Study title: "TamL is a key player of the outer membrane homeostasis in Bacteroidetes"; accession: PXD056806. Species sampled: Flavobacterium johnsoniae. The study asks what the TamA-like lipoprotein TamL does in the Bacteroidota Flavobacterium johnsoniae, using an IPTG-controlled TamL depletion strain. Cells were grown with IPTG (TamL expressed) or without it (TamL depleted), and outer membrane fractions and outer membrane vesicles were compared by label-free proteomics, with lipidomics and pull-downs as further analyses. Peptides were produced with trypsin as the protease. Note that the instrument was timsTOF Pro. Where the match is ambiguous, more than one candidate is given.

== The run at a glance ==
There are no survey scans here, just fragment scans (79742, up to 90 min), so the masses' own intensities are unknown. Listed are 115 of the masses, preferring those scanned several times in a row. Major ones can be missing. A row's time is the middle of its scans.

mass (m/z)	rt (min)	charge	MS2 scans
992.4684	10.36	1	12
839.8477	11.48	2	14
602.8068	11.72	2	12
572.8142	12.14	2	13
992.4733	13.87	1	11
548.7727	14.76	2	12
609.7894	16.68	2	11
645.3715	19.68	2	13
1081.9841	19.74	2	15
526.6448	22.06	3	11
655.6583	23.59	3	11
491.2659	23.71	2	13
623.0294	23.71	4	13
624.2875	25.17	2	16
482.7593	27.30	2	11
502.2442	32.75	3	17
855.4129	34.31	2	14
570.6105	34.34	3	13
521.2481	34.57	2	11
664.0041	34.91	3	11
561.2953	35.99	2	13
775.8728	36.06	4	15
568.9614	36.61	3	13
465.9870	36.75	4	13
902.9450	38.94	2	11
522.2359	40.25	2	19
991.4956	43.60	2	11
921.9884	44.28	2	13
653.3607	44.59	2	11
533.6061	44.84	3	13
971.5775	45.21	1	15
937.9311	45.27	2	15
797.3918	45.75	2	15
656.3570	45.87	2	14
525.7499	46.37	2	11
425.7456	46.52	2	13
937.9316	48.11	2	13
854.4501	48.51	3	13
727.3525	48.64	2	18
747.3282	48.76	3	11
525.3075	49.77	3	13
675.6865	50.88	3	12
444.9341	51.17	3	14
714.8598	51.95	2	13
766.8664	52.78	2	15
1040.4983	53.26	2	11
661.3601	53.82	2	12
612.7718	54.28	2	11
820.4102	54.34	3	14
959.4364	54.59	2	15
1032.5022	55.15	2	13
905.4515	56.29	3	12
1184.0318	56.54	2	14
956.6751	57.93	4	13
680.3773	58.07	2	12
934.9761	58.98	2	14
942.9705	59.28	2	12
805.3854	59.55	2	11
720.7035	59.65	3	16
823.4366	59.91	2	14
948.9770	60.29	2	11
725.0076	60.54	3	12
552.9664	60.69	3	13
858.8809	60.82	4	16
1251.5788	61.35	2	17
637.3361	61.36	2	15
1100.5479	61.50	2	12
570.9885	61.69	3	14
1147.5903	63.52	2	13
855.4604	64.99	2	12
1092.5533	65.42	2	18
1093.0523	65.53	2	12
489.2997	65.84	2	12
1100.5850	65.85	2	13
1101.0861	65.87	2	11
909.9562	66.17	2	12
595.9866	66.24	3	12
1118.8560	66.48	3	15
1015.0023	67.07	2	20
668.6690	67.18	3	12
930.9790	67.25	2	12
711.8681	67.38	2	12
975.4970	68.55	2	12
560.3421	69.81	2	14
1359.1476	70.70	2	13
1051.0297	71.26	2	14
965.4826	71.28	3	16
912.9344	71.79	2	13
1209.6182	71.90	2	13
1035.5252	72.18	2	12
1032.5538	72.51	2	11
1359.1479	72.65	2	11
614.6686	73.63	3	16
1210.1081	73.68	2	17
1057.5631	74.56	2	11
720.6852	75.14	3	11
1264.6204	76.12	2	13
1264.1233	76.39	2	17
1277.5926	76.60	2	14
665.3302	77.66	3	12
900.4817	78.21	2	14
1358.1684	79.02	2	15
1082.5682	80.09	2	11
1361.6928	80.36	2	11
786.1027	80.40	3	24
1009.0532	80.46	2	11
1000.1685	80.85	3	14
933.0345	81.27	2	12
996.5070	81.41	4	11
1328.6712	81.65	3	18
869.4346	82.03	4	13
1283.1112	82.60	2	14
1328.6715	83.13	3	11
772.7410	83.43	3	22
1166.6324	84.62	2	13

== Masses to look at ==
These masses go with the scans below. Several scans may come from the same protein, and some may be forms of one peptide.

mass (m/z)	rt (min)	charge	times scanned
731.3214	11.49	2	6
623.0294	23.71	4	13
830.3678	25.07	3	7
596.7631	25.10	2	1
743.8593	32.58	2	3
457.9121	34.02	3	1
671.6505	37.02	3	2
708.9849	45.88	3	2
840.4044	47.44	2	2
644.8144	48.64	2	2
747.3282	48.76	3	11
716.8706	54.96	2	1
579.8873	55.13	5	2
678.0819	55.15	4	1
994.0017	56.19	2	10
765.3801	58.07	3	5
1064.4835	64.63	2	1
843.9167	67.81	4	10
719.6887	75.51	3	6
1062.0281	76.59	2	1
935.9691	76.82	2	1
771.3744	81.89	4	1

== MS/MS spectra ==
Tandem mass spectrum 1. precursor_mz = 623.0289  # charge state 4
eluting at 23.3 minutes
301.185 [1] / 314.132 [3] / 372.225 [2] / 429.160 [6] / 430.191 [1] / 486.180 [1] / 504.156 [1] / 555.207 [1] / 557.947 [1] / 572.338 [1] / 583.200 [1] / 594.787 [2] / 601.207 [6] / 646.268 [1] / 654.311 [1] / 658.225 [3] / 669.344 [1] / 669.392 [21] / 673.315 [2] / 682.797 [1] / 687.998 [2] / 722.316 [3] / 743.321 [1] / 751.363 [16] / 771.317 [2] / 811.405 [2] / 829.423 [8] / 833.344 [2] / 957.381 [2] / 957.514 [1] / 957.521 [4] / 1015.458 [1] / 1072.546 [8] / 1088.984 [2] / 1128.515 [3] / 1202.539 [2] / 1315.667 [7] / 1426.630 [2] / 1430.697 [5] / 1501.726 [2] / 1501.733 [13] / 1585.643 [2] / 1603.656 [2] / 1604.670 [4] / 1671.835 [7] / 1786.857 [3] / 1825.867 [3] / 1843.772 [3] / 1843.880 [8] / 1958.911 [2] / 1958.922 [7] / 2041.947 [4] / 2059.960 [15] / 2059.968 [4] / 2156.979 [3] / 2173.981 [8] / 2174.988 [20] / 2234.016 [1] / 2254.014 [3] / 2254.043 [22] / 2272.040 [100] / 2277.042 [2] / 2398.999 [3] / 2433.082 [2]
Sequence: GC(+57.02)PDTDGDGIADKDDKC(+57.02)PTVAGPK, 0.99
Source protein: OmpA/MotB domain protein (Fjoh_0697, A5FM39)
Assigned peaks: y3 (301.185) | int(PDT) (314.132) | y4 (372.225) | int(PDTD) (429.160) | int(ADKD) (430.191) | int(PDTDG) (486.180) | y16³⁺ (557.947) | y6 (572.338) | int(PDTDGD) (601.207) | y7 (669.392) | y14²⁺ (751.363) | y8-H2O (811.405) | y8 (829.423) | y9 (957.521) | y10 (1072.546) | y12 (1315.667) | y13 (1430.697) | y14 (1501.733) | y16 (1671.835) | y17 (1786.857) | y18-H2O (1825.867) | y18 (1843.880) | y19 (1958.911) | y20-H2O (2041.947) | y20 (2059.960) | y21-H2O (2156.979) | y21 (2174.988) | y22-H2O (2254.043) | y22 (2272.040)

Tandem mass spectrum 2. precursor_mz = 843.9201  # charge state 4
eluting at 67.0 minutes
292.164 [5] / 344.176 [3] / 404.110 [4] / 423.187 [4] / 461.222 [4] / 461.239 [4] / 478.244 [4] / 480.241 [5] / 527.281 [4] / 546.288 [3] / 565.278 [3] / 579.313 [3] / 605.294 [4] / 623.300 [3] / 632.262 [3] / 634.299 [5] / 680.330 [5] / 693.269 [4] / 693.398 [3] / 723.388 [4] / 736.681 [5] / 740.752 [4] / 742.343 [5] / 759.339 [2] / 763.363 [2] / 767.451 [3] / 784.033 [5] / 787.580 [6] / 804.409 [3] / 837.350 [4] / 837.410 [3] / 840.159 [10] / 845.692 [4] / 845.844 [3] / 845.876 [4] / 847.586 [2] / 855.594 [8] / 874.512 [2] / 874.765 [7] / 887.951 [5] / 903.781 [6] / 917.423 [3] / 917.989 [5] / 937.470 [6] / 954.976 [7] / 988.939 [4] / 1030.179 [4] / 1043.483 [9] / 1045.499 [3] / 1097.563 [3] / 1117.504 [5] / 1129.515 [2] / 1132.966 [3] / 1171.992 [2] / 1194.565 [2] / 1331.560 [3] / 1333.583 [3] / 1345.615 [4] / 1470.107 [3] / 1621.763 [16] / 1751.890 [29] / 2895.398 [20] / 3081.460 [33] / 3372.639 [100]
Sequence: YKWSVSGDREDAAGVPDAPSHFQHTAGLVFK, 0.60
Source protein: OmpA/MotB domain protein (Fjoh_0697, A5FM39), if the peptide is right
Assigned peaks: b2 (292.164) | b3-NH3 (461.222) | b3 (478.244) | b4 (565.278) | y25³⁺ (874.765) | y26³⁺ (903.781) | b17²⁺ (917.423) | b15 (1621.763) | y16 (1751.890) | y28 (2895.398) | y29 (3081.460) | p (3372.639)

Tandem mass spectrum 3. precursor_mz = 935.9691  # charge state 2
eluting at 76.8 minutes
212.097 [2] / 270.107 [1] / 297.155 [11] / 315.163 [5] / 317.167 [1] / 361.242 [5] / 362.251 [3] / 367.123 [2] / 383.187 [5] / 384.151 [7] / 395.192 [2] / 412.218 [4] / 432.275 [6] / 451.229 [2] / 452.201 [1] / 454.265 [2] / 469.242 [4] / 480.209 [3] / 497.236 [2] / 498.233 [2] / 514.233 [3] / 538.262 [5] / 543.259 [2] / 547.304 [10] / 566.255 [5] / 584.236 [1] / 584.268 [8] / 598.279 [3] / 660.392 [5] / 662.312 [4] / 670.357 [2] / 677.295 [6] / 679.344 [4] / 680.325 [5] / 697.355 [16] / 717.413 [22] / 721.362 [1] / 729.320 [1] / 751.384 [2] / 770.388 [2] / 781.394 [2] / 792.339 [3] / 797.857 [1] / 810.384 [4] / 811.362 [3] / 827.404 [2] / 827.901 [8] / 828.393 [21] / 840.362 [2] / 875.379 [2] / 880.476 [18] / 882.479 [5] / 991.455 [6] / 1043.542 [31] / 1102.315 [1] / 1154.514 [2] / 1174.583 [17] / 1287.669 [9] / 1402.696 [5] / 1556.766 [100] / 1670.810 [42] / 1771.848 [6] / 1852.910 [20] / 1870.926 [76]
Sequence: VTNPGDLMYYGIDATIK, 0.99
Source protein: OmpA/MotB domain protein (Fjoh_0697, A5FM39)
Assigned peaks: int(PGD) (270.107) | b3-H2O (297.155) | b3 (315.163) | y3 (361.242) | int(NPGD) (384.151) | b4-NH3 (395.192) | b4 (412.218) | y4 (432.275) | b5-H2O (451.229) | b5 (469.242) | int(YYGI) (497.236) | int(PGDLM) (514.233) | y5 (547.304) | b6-H2O (566.255) | b6 (584.268) | y6 (660.392) | int(PGDLMY) (677.295) | b7-H2O (679.344) | b7-NH3 (680.325) | b7 (697.355) | y7 (717.413) | y13-H2O²⁺ (721.362) | b8-H2O (810.384) | b8-NH3 (811.362) | y15-NH3²⁺ (827.404) | b8 (828.393) | y8 (880.476) | b9 (991.455) | y9 (1043.542) | b10 (1154.514) | y10 (1174.583) | y11 (1287.669) | y12 (1402.696) | y14 (1556.766) | y15 (1670.810) | y16 (1771.848) | p (1870.926)

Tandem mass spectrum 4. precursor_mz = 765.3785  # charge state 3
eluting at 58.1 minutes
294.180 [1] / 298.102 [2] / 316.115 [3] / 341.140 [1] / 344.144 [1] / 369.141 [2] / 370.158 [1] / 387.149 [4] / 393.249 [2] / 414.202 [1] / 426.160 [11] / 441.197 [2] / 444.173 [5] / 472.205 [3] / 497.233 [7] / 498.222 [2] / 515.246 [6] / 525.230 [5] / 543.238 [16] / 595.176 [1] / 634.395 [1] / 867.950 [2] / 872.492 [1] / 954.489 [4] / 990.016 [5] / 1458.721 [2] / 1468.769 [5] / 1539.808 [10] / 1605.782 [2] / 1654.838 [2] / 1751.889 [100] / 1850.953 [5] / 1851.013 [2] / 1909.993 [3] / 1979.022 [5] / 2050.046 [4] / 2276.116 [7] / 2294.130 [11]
Sequence: EDAAGVPDAPSHFQHTAGLVFK, 0.99
Source protein: OmpA/MotB domain protein (Fjoh_0697, A5FM39)
Assigned peaks: y2 (294.180) | b3-H2O (298.102) | b3 (316.115) | b4-H2O (369.141) | b4 (387.149) | y3 (393.249) | b5-H2O (426.160) | b5 (444.173) | a6 (515.246) | b6-H2O (525.230) | b6 (543.238) | y6 (634.395) | y8 (872.492) | y18²⁺ (954.489) | y19²⁺ (990.016) | y13 (1468.769) | y14 (1539.808) | y15 (1654.838) | y16 (1751.889) | y17 (1850.953) | y19 (1979.022) | y20 (2050.046) | p (2294.130)

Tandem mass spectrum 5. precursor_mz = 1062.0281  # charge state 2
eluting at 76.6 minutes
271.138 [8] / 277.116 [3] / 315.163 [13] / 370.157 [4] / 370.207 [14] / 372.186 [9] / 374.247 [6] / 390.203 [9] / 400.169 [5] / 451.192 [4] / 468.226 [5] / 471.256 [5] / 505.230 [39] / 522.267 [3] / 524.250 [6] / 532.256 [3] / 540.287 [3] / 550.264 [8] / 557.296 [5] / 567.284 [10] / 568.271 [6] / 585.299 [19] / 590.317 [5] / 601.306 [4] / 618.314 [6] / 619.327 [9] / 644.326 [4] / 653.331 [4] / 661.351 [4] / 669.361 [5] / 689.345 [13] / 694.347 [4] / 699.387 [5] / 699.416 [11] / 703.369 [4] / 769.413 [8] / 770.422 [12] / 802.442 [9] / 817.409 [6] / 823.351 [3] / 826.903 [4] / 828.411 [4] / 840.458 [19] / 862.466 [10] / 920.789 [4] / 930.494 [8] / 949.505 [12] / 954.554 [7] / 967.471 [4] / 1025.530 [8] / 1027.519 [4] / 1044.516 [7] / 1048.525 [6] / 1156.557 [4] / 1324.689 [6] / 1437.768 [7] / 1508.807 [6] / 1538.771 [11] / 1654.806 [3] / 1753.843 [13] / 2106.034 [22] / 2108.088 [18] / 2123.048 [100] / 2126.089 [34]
Sequence: unidentified

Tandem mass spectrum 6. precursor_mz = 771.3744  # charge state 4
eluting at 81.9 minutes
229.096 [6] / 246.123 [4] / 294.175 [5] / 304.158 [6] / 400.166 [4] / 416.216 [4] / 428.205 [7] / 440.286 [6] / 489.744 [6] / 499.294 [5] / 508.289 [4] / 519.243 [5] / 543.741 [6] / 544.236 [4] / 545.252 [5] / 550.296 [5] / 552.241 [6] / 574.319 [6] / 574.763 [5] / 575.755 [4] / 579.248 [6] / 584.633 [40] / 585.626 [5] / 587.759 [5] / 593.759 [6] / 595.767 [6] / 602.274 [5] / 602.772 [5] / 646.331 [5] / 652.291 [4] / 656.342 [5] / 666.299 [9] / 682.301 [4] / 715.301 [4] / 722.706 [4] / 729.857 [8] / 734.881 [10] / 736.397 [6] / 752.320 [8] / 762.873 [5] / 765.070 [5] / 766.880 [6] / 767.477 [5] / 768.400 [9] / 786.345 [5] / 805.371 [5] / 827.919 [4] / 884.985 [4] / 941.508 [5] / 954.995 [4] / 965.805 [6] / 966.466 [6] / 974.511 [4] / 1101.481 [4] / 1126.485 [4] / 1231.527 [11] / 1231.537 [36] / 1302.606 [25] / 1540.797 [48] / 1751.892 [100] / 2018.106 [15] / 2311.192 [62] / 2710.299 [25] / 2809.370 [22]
Sequence: no peptide assigned

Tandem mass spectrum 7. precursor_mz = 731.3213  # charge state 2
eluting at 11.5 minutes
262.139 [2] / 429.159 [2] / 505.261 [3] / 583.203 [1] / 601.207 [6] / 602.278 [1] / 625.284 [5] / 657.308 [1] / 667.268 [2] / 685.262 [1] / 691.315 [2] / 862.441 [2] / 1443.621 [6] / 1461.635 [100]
Sequence: PDTDGDGIADKDDK, 0.90
Source protein: OmpA/MotB domain protein (Fjoh_0697, A5FM39)
Assigned peaks: y2 (262.139) | b4 (429.159) | y4 (505.261) | b6-H2O (583.203) | b6 (601.207) | y5-H2O (602.278) | y12²⁺ (625.284) | y6 (691.315) | p (1461.635)

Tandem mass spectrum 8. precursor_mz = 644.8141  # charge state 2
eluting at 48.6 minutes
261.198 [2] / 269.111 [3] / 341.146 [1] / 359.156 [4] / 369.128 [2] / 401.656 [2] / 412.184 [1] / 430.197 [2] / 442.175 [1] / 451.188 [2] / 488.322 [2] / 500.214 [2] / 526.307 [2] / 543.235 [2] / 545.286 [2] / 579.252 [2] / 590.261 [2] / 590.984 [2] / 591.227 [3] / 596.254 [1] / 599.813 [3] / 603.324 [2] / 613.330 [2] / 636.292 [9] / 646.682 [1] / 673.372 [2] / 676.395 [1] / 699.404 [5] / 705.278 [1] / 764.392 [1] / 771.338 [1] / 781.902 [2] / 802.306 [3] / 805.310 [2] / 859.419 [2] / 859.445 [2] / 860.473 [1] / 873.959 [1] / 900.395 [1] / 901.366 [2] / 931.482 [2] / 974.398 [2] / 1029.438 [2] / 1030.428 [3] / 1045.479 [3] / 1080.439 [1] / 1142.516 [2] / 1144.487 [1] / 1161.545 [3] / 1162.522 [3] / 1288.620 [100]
Sequence: KDDAC(+57.02)PDVAGLK, 0.99
Source protein: OmpA/MotB domain protein (Fjoh_0697, A5FM39)
Assigned peaks: b3-H2O (341.146) | b3 (359.156) | b7²⁺ (401.656) | b4-H2O (412.184) | b4 (430.197) | b8²⁺ (451.188) | p-NH3²⁺ (636.292) | y7 (699.404) | b7 (802.306) | y8 (859.445) | b8 (901.366) | b10 (1029.438) | y10 (1045.479) | b11 (1142.516) | p (1288.620)

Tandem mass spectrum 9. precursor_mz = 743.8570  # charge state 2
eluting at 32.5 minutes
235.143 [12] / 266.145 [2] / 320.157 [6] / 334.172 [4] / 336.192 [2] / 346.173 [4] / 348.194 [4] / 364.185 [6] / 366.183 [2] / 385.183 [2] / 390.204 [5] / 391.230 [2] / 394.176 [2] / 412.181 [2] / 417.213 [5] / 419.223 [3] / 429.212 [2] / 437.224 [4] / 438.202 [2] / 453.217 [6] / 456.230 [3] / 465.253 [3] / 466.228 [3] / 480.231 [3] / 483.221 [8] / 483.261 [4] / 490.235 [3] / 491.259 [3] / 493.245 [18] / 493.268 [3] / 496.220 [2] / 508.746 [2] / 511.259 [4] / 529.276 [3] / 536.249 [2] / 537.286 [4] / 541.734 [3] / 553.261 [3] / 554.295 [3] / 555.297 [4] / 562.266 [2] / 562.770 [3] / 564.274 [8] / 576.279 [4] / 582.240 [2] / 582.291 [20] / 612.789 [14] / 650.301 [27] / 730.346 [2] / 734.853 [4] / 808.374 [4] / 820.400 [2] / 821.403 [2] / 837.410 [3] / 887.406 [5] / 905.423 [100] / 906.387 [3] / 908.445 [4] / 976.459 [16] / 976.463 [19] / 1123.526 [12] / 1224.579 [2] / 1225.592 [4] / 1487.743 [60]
Sequence: YVTFAPSAPGHDS(-18.01)R, 0.50; alternatively YVTFAPSAPGHD(-18.01)SR, 0.35
Source protein: OmpA/MotB domain protein (Fjoh_0697, A5FM39)
Assigned peaks (best match): a2 (235.143) | int(TFA) (320.157) | a3 (336.192) | b3-H2O (346.173) | int(VTF) (348.194) | b3 (364.185) | int(TFAP) (417.213) | y9²⁺ (453.217) | a4 (483.261) | b4-H2O (493.245) | y4 (496.220) | b4 (511.259) | y11-H2O²⁺ (553.261) | a5 (554.295) | y11²⁺ (562.266) | b5-H2O (564.274) | b5 (582.291) | y12²⁺ (612.789) | y6 (650.301) | p-H2O²⁺ (734.853) | y8 (808.374) | b8 (837.410) | y9-H2O (887.406) | y9 (905.423) | y10 (976.459) | y11 (1123.526) | y12 (1224.579)

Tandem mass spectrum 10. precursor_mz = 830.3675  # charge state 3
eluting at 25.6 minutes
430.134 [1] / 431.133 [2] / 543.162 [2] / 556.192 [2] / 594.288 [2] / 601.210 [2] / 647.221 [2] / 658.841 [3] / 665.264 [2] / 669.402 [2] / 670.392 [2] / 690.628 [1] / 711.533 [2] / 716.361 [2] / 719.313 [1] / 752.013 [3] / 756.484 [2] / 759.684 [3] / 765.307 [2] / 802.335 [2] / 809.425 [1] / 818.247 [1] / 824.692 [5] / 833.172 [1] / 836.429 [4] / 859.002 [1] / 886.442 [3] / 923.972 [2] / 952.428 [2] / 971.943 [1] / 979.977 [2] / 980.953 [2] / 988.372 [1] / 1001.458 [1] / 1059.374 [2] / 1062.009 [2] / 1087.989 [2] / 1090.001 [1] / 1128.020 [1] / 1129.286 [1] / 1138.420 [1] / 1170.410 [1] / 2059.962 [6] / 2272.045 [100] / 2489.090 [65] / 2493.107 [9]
Same neutral mass as scan 1, at another charge, but 2 min later. Shared peaks include scan 1's y7, y20 and y22.
Sequence: GC(+57.02)PDTDGDGIADKDDKC(+57.02)PTVAGPK, 0.90
Source protein: OmpA/MotB domain protein (Fjoh_0697, A5FM39)
Assigned peaks: b4 (430.134) | y11²⁺ (594.288) | int(PDTDGD) (601.210) | y7 (669.402) | b8 (818.247) | p-NH3³⁺ (824.692) | y16²⁺ (836.429) | y19²⁺ (979.977) | b10 (988.372) | y21²⁺ (1087.989) | y22-NH3²⁺ (1128.020) | y20 (2059.962) | y22 (2272.045) | p (2489.090)

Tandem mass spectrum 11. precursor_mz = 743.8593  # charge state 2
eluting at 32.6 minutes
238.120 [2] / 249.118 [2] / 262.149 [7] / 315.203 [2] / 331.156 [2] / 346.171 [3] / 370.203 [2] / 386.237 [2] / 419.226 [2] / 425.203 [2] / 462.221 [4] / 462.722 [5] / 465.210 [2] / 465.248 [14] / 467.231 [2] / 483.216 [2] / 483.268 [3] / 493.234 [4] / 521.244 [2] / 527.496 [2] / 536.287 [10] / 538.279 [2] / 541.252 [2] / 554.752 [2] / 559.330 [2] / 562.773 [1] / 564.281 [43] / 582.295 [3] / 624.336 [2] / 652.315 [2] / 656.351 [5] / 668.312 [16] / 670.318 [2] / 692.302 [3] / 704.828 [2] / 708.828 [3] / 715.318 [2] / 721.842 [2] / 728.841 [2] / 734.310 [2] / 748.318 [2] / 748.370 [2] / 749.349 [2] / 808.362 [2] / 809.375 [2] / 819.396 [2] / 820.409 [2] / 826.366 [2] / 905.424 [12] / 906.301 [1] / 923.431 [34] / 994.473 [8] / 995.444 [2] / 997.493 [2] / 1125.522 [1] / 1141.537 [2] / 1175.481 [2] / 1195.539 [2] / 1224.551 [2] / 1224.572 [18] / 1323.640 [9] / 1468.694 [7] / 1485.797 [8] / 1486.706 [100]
Sequence: YVT(-18.01)FAPSAPGHDSR, 0.90
Source protein: OmpA/MotB domain protein (Fjoh_0697, A5FM39)
Assigned peaks: y2 (262.149) | b3 (346.171) | y9²⁺ (462.221) | a5 (536.287) | b5 (564.281) | y6 (668.312) | b7 (748.370) | y8-H2O (808.362) | b8 (819.396) | y8 (826.366) | y9-H2O (905.424) | y9 (923.431) | y10 (994.473) | y11 (1141.537) | y12 (1224.572) | y13 (1323.640) | p (1486.706)

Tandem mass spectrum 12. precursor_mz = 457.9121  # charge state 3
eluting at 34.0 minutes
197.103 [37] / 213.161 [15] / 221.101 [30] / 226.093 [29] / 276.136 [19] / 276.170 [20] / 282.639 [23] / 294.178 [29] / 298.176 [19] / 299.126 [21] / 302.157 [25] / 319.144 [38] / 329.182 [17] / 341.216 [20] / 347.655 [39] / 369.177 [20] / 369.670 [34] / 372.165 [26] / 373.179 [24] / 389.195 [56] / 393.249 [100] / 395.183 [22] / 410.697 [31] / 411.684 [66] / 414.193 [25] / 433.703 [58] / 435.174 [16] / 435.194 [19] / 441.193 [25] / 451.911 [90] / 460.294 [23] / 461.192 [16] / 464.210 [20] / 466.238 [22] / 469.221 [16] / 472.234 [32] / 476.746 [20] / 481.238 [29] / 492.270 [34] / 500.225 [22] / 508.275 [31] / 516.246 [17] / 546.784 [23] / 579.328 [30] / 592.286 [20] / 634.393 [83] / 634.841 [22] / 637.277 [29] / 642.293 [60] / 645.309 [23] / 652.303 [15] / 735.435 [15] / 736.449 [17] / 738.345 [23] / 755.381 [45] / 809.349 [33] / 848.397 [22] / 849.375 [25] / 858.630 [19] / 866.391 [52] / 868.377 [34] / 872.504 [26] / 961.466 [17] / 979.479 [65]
Compared with scan 4, this peptide measures about 922.40 Da lighter. Recurring here: that scan's y2, y3, y6 and y8.
Sequence: SHFQHTAGLVFK, 0.98
Source protein: OmpA/MotB domain protein (Fjoh_0697, A5FM39)
Assigned peaks: a2 (197.103) | int(LV) (213.161) | int(FQ) (276.136) | y2-H2O (276.170) | y2 (294.178) | b5²⁺ (319.144) | int(AGLV) (341.216) | b6²⁺ (369.670) | b3 (372.165) | y3 (393.249) | b8²⁺ (433.703) | p-H2O³⁺ (451.911) | b9-H2O²⁺ (481.238) | y9-NH3²⁺ (492.270) | b4 (500.225) | y6 (634.393) | b5 (637.277) | y7 (735.435) | b6 (738.345) | b8-NH3 (849.375) | b8 (866.391) | y8 (872.504) | b9-H2O (961.466) | b9 (979.479)

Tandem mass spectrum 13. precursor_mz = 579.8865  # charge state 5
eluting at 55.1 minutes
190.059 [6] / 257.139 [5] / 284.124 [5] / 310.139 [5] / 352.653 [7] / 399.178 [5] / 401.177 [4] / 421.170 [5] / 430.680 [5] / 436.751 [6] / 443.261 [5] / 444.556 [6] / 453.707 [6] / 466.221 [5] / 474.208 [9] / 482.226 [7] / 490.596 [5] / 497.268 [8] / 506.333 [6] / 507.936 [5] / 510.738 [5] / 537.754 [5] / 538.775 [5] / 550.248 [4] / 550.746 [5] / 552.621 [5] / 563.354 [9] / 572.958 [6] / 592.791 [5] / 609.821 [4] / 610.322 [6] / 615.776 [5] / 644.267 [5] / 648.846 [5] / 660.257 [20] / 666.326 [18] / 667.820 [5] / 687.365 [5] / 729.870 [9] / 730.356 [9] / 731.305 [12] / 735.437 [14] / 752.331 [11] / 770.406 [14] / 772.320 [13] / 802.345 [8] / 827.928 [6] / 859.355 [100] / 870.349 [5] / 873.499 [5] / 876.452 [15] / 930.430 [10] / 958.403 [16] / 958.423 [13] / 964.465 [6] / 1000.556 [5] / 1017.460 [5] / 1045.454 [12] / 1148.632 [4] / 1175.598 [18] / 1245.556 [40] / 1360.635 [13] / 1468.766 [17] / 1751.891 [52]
Relative to scan 4, the neutral mass is about 601.28 Da heavier. Recurring here: scan 4's y13 and y16. Shifted by that mass: scan 4's b5 to 1045.454 (b11 here).
Sequence: SVSGDREDAAGVPDAPSHFQHTAGLVFK, 0.90
Source protein: OmpA/MotB domain protein (Fjoh_0697, A5FM39)
Assigned peaks: int(PDA) (284.124) | int(DRE) (401.177) | y8²⁺ (436.751) | y4 (506.333) | int(HFQH) (550.248) | y5 (563.354) | y7 (735.437) | y14²⁺ (770.406) | y16²⁺ (876.452) | y9 (1000.556) | a11 (1017.460) | b11 (1045.454) | y13 (1468.766) | y16 (1751.891)

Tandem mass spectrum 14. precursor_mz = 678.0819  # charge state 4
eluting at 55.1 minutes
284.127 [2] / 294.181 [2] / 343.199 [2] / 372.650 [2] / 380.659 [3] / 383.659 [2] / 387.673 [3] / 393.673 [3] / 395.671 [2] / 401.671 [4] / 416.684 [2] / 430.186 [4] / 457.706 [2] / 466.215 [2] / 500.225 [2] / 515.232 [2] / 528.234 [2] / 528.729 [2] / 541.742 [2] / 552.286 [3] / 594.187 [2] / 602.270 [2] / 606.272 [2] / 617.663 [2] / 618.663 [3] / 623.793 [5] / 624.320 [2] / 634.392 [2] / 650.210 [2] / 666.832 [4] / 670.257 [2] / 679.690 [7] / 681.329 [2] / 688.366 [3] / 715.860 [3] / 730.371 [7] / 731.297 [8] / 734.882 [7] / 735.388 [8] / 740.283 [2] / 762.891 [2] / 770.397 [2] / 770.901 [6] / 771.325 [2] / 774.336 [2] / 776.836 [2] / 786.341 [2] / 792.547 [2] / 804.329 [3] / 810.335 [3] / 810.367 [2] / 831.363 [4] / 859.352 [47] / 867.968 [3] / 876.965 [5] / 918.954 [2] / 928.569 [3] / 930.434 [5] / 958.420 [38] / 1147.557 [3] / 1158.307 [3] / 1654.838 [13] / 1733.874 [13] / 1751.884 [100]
Relative to scan 13, the neutral mass is about 186.10 Da lighter. The peaks in common include scan 13's y14²⁺ and y16. Moved by the same mass: that scan's b11 to 859.352 (b9 here).
Sequence: SGDREDAAGVPDAPSHFQHTAGLVFK, 0.90
Source protein: OmpA/MotB domain protein (Fjoh_0697, A5FM39)
Assigned peaks: int(PDA) (284.127) | y2 (294.181) | int(TAGL) (343.199) | b8²⁺ (401.671) | b9²⁺ (430.186) | int(SHFQ) (500.225) | b11²⁺ (528.234) | y15³⁺ (552.286) | y17³⁺ (617.663) | y6 (634.392) | b7 (731.297) | y13²⁺ (734.882) | y13²⁺+i (735.388) | y14²⁺ (770.397) | a9 (831.363) | b9 (859.352) | a10 (930.434) | b10 (958.420) | y22²⁺ (1147.557) | y15 (1654.838) | y16-H2O (1733.874) | y16 (1751.884)

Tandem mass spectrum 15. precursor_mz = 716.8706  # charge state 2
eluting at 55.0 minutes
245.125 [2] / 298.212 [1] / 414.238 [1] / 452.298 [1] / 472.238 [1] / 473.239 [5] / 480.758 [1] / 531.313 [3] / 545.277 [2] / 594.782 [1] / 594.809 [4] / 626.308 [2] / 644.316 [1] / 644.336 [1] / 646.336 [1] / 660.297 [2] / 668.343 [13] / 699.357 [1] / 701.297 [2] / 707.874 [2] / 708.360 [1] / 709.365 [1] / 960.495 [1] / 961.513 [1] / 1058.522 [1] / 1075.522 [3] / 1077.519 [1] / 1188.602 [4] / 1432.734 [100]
Sequence: PFLDADKDGVLDK, 0.99
Source protein: OmpA/MotB domain protein (Fjoh_0697, A5FM39)
Assigned peaks: b2 (245.125) | y9-NH3²⁺ (472.238) | b4 (473.239) | y9²⁺ (480.758) | y5 (531.313) | y11²⁺ (594.809) | y6 (646.336) | y12²⁺ (668.343) | p-H2O²⁺ (707.874) | p-NH3²⁺ (708.360) | y9 (960.495) | b10 (1058.522) | y10 (1075.522) | y11 (1188.602) | p (1432.734)

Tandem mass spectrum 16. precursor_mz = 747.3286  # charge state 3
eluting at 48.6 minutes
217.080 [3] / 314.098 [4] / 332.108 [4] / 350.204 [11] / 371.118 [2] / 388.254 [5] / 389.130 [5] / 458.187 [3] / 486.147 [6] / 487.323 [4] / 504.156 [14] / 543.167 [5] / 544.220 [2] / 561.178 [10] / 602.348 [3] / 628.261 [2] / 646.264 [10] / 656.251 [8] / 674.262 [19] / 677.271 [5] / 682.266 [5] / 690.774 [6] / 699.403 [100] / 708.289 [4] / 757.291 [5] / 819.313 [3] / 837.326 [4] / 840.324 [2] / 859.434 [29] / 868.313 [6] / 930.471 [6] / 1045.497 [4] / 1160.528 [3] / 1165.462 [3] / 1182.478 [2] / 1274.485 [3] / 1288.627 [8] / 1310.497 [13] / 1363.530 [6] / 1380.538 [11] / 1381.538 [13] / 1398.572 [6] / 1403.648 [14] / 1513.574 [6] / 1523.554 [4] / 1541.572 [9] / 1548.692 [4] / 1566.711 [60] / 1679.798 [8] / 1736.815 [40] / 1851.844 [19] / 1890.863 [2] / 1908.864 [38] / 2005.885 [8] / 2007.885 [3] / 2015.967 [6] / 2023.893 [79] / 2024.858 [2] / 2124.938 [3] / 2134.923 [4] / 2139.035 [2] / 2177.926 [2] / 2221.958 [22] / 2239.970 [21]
Compared with scan 8, the neutral mass is about 951.35 Da heavier. Shared peaks include that scan's y7, y8 and y10. Moved by the same mass: that scan's b3 to 1310.497 (b12 here), b4 to 1381.538 (b13 here).
Sequence: DTDGDGIYDKDDAC(+57.02)PDVAGLK, 0.99
Source protein: OmpA/MotB domain protein (Fjoh_0697, A5FM39)
Assigned peaks: b2 (217.080) | b3-H2O (314.098) | b3 (332.108) | y7²⁺ (350.204) | b4-H2O (371.118) | y4 (388.254) | b4 (389.130) | b5-H2O (486.147) | y5 (487.323) | b5 (504.156) | b6-H2O (543.167) | b6 (561.178) | y6 (602.348) | a7 (646.264) | b7-H2O (656.251) | b7 (674.262) | b13-H2O²⁺ (682.266) | y7 (699.403) | b8-H2O (819.313) | b8 (837.326) | y8 (859.434) | y9 (930.471) | y10 (1045.497) | y11 (1160.528) | y12 (1288.627) | b12 (1310.497) | b13-H2O (1363.530) | b13 (1381.538) | y13 (1403.648) | a14 (1513.574) | b14-H2O (1523.554) | b14 (1541.572) | y14-H2O (1548.692) | y14 (1566.711) | y15 (1679.798) | y16 (1736.815) | y17 (1851.844) | y18-H2O (1890.863) | y18 (1908.864) | y19-H2O (2005.885) | y19 (2023.893) | y20 (2124.938) | p (2239.970)

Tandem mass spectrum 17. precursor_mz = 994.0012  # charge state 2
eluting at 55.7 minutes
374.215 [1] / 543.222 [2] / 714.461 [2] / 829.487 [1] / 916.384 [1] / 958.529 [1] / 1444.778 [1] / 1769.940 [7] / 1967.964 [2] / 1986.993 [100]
Sequence: GC(+57.02)PEVSSQALEDLKVQAR, 0.90
Source protein: OmpA/MotB domain protein (Fjoh_0697, A5FM39)
Assigned peaks: y3 (374.215) | b5 (543.222) | y6 (714.461) | y7 (829.487) | b9 (916.384) | y8 (958.529) | y13 (1444.778) | y16 (1769.940) | p (1986.993)

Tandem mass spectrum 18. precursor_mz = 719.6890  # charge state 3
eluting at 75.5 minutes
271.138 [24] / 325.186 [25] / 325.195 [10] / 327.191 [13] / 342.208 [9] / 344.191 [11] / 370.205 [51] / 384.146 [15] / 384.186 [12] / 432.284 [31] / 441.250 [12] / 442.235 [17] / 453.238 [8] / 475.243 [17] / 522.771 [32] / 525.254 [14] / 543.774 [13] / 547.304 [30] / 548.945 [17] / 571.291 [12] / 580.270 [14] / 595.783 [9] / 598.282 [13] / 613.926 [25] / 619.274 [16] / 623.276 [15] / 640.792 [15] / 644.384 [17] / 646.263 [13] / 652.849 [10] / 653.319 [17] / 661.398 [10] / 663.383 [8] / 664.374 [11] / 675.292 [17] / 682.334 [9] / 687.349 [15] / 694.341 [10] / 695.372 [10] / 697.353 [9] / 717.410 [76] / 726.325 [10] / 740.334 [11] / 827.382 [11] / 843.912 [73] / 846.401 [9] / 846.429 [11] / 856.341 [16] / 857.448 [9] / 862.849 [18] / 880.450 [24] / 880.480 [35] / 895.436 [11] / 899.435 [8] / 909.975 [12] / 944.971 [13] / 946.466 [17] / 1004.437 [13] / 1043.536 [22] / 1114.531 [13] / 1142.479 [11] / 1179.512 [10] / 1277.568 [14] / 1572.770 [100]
Compared with scan 3, this peptide measures about 286.12 Da heavier. Recurring here: that scan's y4, y5, y7, y8 and y9. Shifted by that mass: scan 3's b8 to 1114.531 (b11 here), b9 to 1277.568 (b12 here).
Sequence: GNVVTNPGDLM(+15.99)YYGIDATIK, 0.99
Source protein: OmpA/MotB domain protein (Fjoh_0697, A5FM39)
Assigned peaks: b3 (271.138) | b4 (370.205) | y4 (432.284) | b5-H2O (453.238) | y5 (547.304) | y10²⁺ (595.783) | y7 (717.410) | y15²⁺ (843.912) | y8 (880.480) | y9 (1043.536) | b11 (1114.531) | b12 (1277.568) | y14 (1572.770)

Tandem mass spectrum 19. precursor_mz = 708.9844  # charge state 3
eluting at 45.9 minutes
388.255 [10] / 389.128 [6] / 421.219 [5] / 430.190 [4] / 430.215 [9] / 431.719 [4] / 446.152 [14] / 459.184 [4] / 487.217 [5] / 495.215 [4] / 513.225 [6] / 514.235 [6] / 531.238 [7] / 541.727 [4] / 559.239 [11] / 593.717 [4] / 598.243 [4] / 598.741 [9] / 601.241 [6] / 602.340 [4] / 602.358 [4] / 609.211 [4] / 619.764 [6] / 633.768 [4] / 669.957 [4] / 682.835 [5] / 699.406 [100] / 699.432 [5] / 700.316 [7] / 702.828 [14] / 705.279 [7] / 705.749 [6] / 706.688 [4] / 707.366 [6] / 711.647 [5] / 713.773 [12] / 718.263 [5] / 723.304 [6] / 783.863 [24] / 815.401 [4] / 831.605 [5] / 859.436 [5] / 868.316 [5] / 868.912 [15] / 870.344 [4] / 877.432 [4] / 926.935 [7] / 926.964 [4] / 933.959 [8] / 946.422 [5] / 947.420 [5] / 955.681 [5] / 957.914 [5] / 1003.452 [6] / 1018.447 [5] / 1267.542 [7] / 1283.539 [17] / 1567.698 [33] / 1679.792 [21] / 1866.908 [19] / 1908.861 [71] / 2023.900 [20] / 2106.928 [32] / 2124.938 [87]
Compared with scan 16, the neutral mass is about 115.03 Da lighter. Recurring here: scan 16's y4, y6, y7, y8, y15, y18 and y19. Shifted by that mass: that scan's b5 to 389.128 (b4 here), b6 to 446.152 (b5 here), b7 to 559.239 (b6 here).
Sequence: TDGDGIYDKDDAC(+57.02)PDVAGLK, 0.99
Source protein: OmpA/MotB domain protein (Fjoh_0697, A5FM39)
Assigned peaks: y4 (388.255) | b4 (389.128) | y8-H2O²⁺ (421.219) | int(KDDA) (430.190) | y8²⁺ (430.215) | b5 (446.152) | a6 (531.238) | b6 (559.239) | b11²⁺ (598.243) | y6 (602.358) | b12²⁺ (633.768) | y7 (699.406) | b13²⁺ (713.773) | y14²⁺ (783.863) | y8 (859.436) | y16²⁺ (868.912) | y18-NH3²⁺ (946.422) | b9-H2O (947.420) | y19-H2O²⁺ (1003.452) | y15 (1679.792) | y18 (1908.861) | y19 (2023.900) | p (2124.938)

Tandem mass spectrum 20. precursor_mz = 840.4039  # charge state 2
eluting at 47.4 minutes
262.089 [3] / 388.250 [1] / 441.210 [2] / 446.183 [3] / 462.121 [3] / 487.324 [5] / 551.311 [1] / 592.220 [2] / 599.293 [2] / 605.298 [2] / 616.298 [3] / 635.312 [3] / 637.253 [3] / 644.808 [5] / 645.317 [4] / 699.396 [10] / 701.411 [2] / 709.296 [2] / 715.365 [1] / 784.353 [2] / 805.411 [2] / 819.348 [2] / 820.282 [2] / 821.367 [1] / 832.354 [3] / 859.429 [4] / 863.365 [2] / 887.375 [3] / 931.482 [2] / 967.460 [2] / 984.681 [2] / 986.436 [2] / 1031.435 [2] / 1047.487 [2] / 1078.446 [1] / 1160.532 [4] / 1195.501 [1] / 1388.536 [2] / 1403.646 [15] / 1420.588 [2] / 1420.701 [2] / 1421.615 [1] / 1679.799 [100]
Compared with scan 8, the neutral mass is about 391.18 Da heavier. Recurring here: scan 8's y7 and y8. Shifted by that mass: that scan's b4 to 821.367 (b7 here), b10 to 1420.588 (b13 here).
Sequence: IYDKDDAC(+57.02)PDVAGLK, 0.99
Source protein: OmpA/MotB domain protein (Fjoh_0697, A5FM39)
Assigned peaks: y4 (388.250) | y5 (487.324) | b5 (635.312) | y12²⁺ (644.808) | y7 (699.396) | b7 (821.367) | y8 (859.429) | b9 (1078.446) | y11 (1160.532) | y13 (1403.646) | b13 (1420.588)

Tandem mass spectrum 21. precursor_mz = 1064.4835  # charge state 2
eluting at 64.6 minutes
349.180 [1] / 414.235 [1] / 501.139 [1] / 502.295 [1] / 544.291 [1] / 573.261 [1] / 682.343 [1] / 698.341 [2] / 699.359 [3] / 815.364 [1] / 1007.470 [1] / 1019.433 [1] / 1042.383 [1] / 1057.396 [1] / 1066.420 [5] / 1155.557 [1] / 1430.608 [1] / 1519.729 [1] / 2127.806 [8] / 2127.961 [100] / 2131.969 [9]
Sequence: DGVLDKDDDC(+57.02)PTVPGPASNR, 0.60
Source protein: OmpA/MotB domain protein (Fjoh_0697, A5FM39), if the peptide is right
Assigned peaks: y5 (544.291) | y11 (1155.557) | b13 (1430.608) | p (2127.961)

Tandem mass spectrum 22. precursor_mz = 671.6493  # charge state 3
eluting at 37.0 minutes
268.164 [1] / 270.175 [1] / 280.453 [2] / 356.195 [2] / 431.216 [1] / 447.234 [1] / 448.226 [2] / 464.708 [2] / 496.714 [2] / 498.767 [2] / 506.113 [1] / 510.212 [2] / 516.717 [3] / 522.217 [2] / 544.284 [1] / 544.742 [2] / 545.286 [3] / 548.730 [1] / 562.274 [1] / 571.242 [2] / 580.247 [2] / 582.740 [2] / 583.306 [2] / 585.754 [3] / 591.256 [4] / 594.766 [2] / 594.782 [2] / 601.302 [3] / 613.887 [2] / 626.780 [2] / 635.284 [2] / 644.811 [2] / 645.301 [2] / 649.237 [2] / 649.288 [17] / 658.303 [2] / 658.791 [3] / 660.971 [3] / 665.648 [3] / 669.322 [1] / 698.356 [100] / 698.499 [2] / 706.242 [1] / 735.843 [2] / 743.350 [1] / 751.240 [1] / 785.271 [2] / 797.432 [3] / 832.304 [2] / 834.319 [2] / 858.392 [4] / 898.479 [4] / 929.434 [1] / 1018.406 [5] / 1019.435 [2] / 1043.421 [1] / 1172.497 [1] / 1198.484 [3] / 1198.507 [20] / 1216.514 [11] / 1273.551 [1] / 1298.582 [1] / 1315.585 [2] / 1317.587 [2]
Sequence: GVLDKDDDC(+57.02)PTVPGPASNR, 0.99
Source protein: OmpA/MotB domain protein (Fjoh_0697, A5FM39)
Assigned peaks: y4 (447.234) | y5 (544.284) | y6-H2O (583.306) | y6 (601.302) | y12-H2O²⁺ (626.780) | b12-H2O²⁺ (649.288) | b12²⁺ (658.303) | p-H2O³⁺ (665.648) | y7 (698.356) | b7 (743.350) | y8 (797.432) | b8 (858.392) | y9 (898.479) | b9 (1018.406) | b11-H2O (1198.507) | b11 (1216.514) | b12-NH3 (1298.582) | b12 (1315.585)

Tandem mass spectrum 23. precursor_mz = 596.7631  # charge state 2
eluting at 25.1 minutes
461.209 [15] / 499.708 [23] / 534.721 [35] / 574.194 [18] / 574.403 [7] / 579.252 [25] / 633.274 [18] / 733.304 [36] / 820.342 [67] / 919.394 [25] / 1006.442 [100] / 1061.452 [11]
Sequence: WSVSGDREDAA, 0.90
Source protein: OmpA/MotB domain protein (Fjoh_0697, A5FM39)
Assigned peaks: y7 (733.304) | y8 (820.342) | y9 (919.394) | y10 (1006.442)

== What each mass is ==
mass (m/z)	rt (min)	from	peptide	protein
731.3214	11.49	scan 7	PDTDGDGIADKDDK	OmpA/MotB domain protein (A5FM39)
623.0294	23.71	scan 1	GC(+57.02)PDTDGDGIADKDDKC(+57.02)PTVAGPK	OmpA/MotB domain protein (A5FM39)
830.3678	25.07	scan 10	GC(+57.02)PDTDGDGIADKDDKC(+57.02)PTVAGPK	OmpA/MotB domain protein (A5FM39)
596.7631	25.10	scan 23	WSVSGDREDAA	OmpA/MotB domain protein (A5FM39)
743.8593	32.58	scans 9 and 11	YVT(-18.01)FAPSAPGHDSR	OmpA/MotB domain protein (A5FM39)
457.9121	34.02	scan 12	SHFQHTAGLVFK	OmpA/MotB domain protein (A5FM39)
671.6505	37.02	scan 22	GVLDKDDDC(+57.02)PTVPGPASNR	OmpA/MotB domain protein (A5FM39)
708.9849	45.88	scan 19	TDGDGIYDKDDAC(+57.02)PDVAGLK	OmpA/MotB domain protein (A5FM39)
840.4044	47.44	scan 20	IYDKDDAC(+57.02)PDVAGLK	OmpA/MotB domain protein (A5FM39)
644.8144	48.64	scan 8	KDDAC(+57.02)PDVAGLK	OmpA/MotB domain protein (A5FM39)
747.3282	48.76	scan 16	DTDGDGIYDKDDAC(+57.02)PDVAGLK	OmpA/MotB domain protein (A5FM39)
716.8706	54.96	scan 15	PFLDADKDGVLDK	OmpA/MotB domain protein (A5FM39)
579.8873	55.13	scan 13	SVSGDREDAAGVPDAPSHFQHTAGLVFK	OmpA/MotB domain protein (A5FM39)
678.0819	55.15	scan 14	SGDREDAAGVPDAPSHFQHTAGLVFK	OmpA/MotB domain protein (A5FM39)
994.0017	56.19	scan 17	GC(+57.02)PEVSSQALEDLKVQAR	OmpA/MotB domain protein (A5FM39)
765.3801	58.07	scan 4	EDAAGVPDAPSHFQHTAGLVFK	OmpA/MotB domain protein (A5FM39)
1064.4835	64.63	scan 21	DGVLDKDDDC(+57.02)PTVPGPASNR (uncertain)	OmpA/MotB domain protein (A5FM39), if the peptide is right
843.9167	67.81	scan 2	YKWSVSGDREDAAGVPDAPSHFQHTAGLVFK (uncertain)	OmpA/MotB domain protein (A5FM39), if the peptide is right
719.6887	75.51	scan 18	GNVVTNPGDLM(+15.99)YYGIDATIK	OmpA/MotB domain protein (A5FM39)
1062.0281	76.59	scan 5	unassigned	-
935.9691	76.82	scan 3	VTNPGDLMYYGIDATIK	OmpA/MotB domain protein (A5FM39)
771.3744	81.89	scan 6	unassigned	-

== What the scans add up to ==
- Scans 1, 3, 4, 7, 8, 9, 10, 11, 12, 13, 14, 15, 16, 17, 18, 19, 20, 22 and 23: 17 peptides of OmpA/MotB domain protein (Fjoh_0697, A5FM39). These scans cover residues 97-130, 187-215, 220-240, 298-321 and 327-371 of its 487 residues. Scans 2 and 21 may belong here too.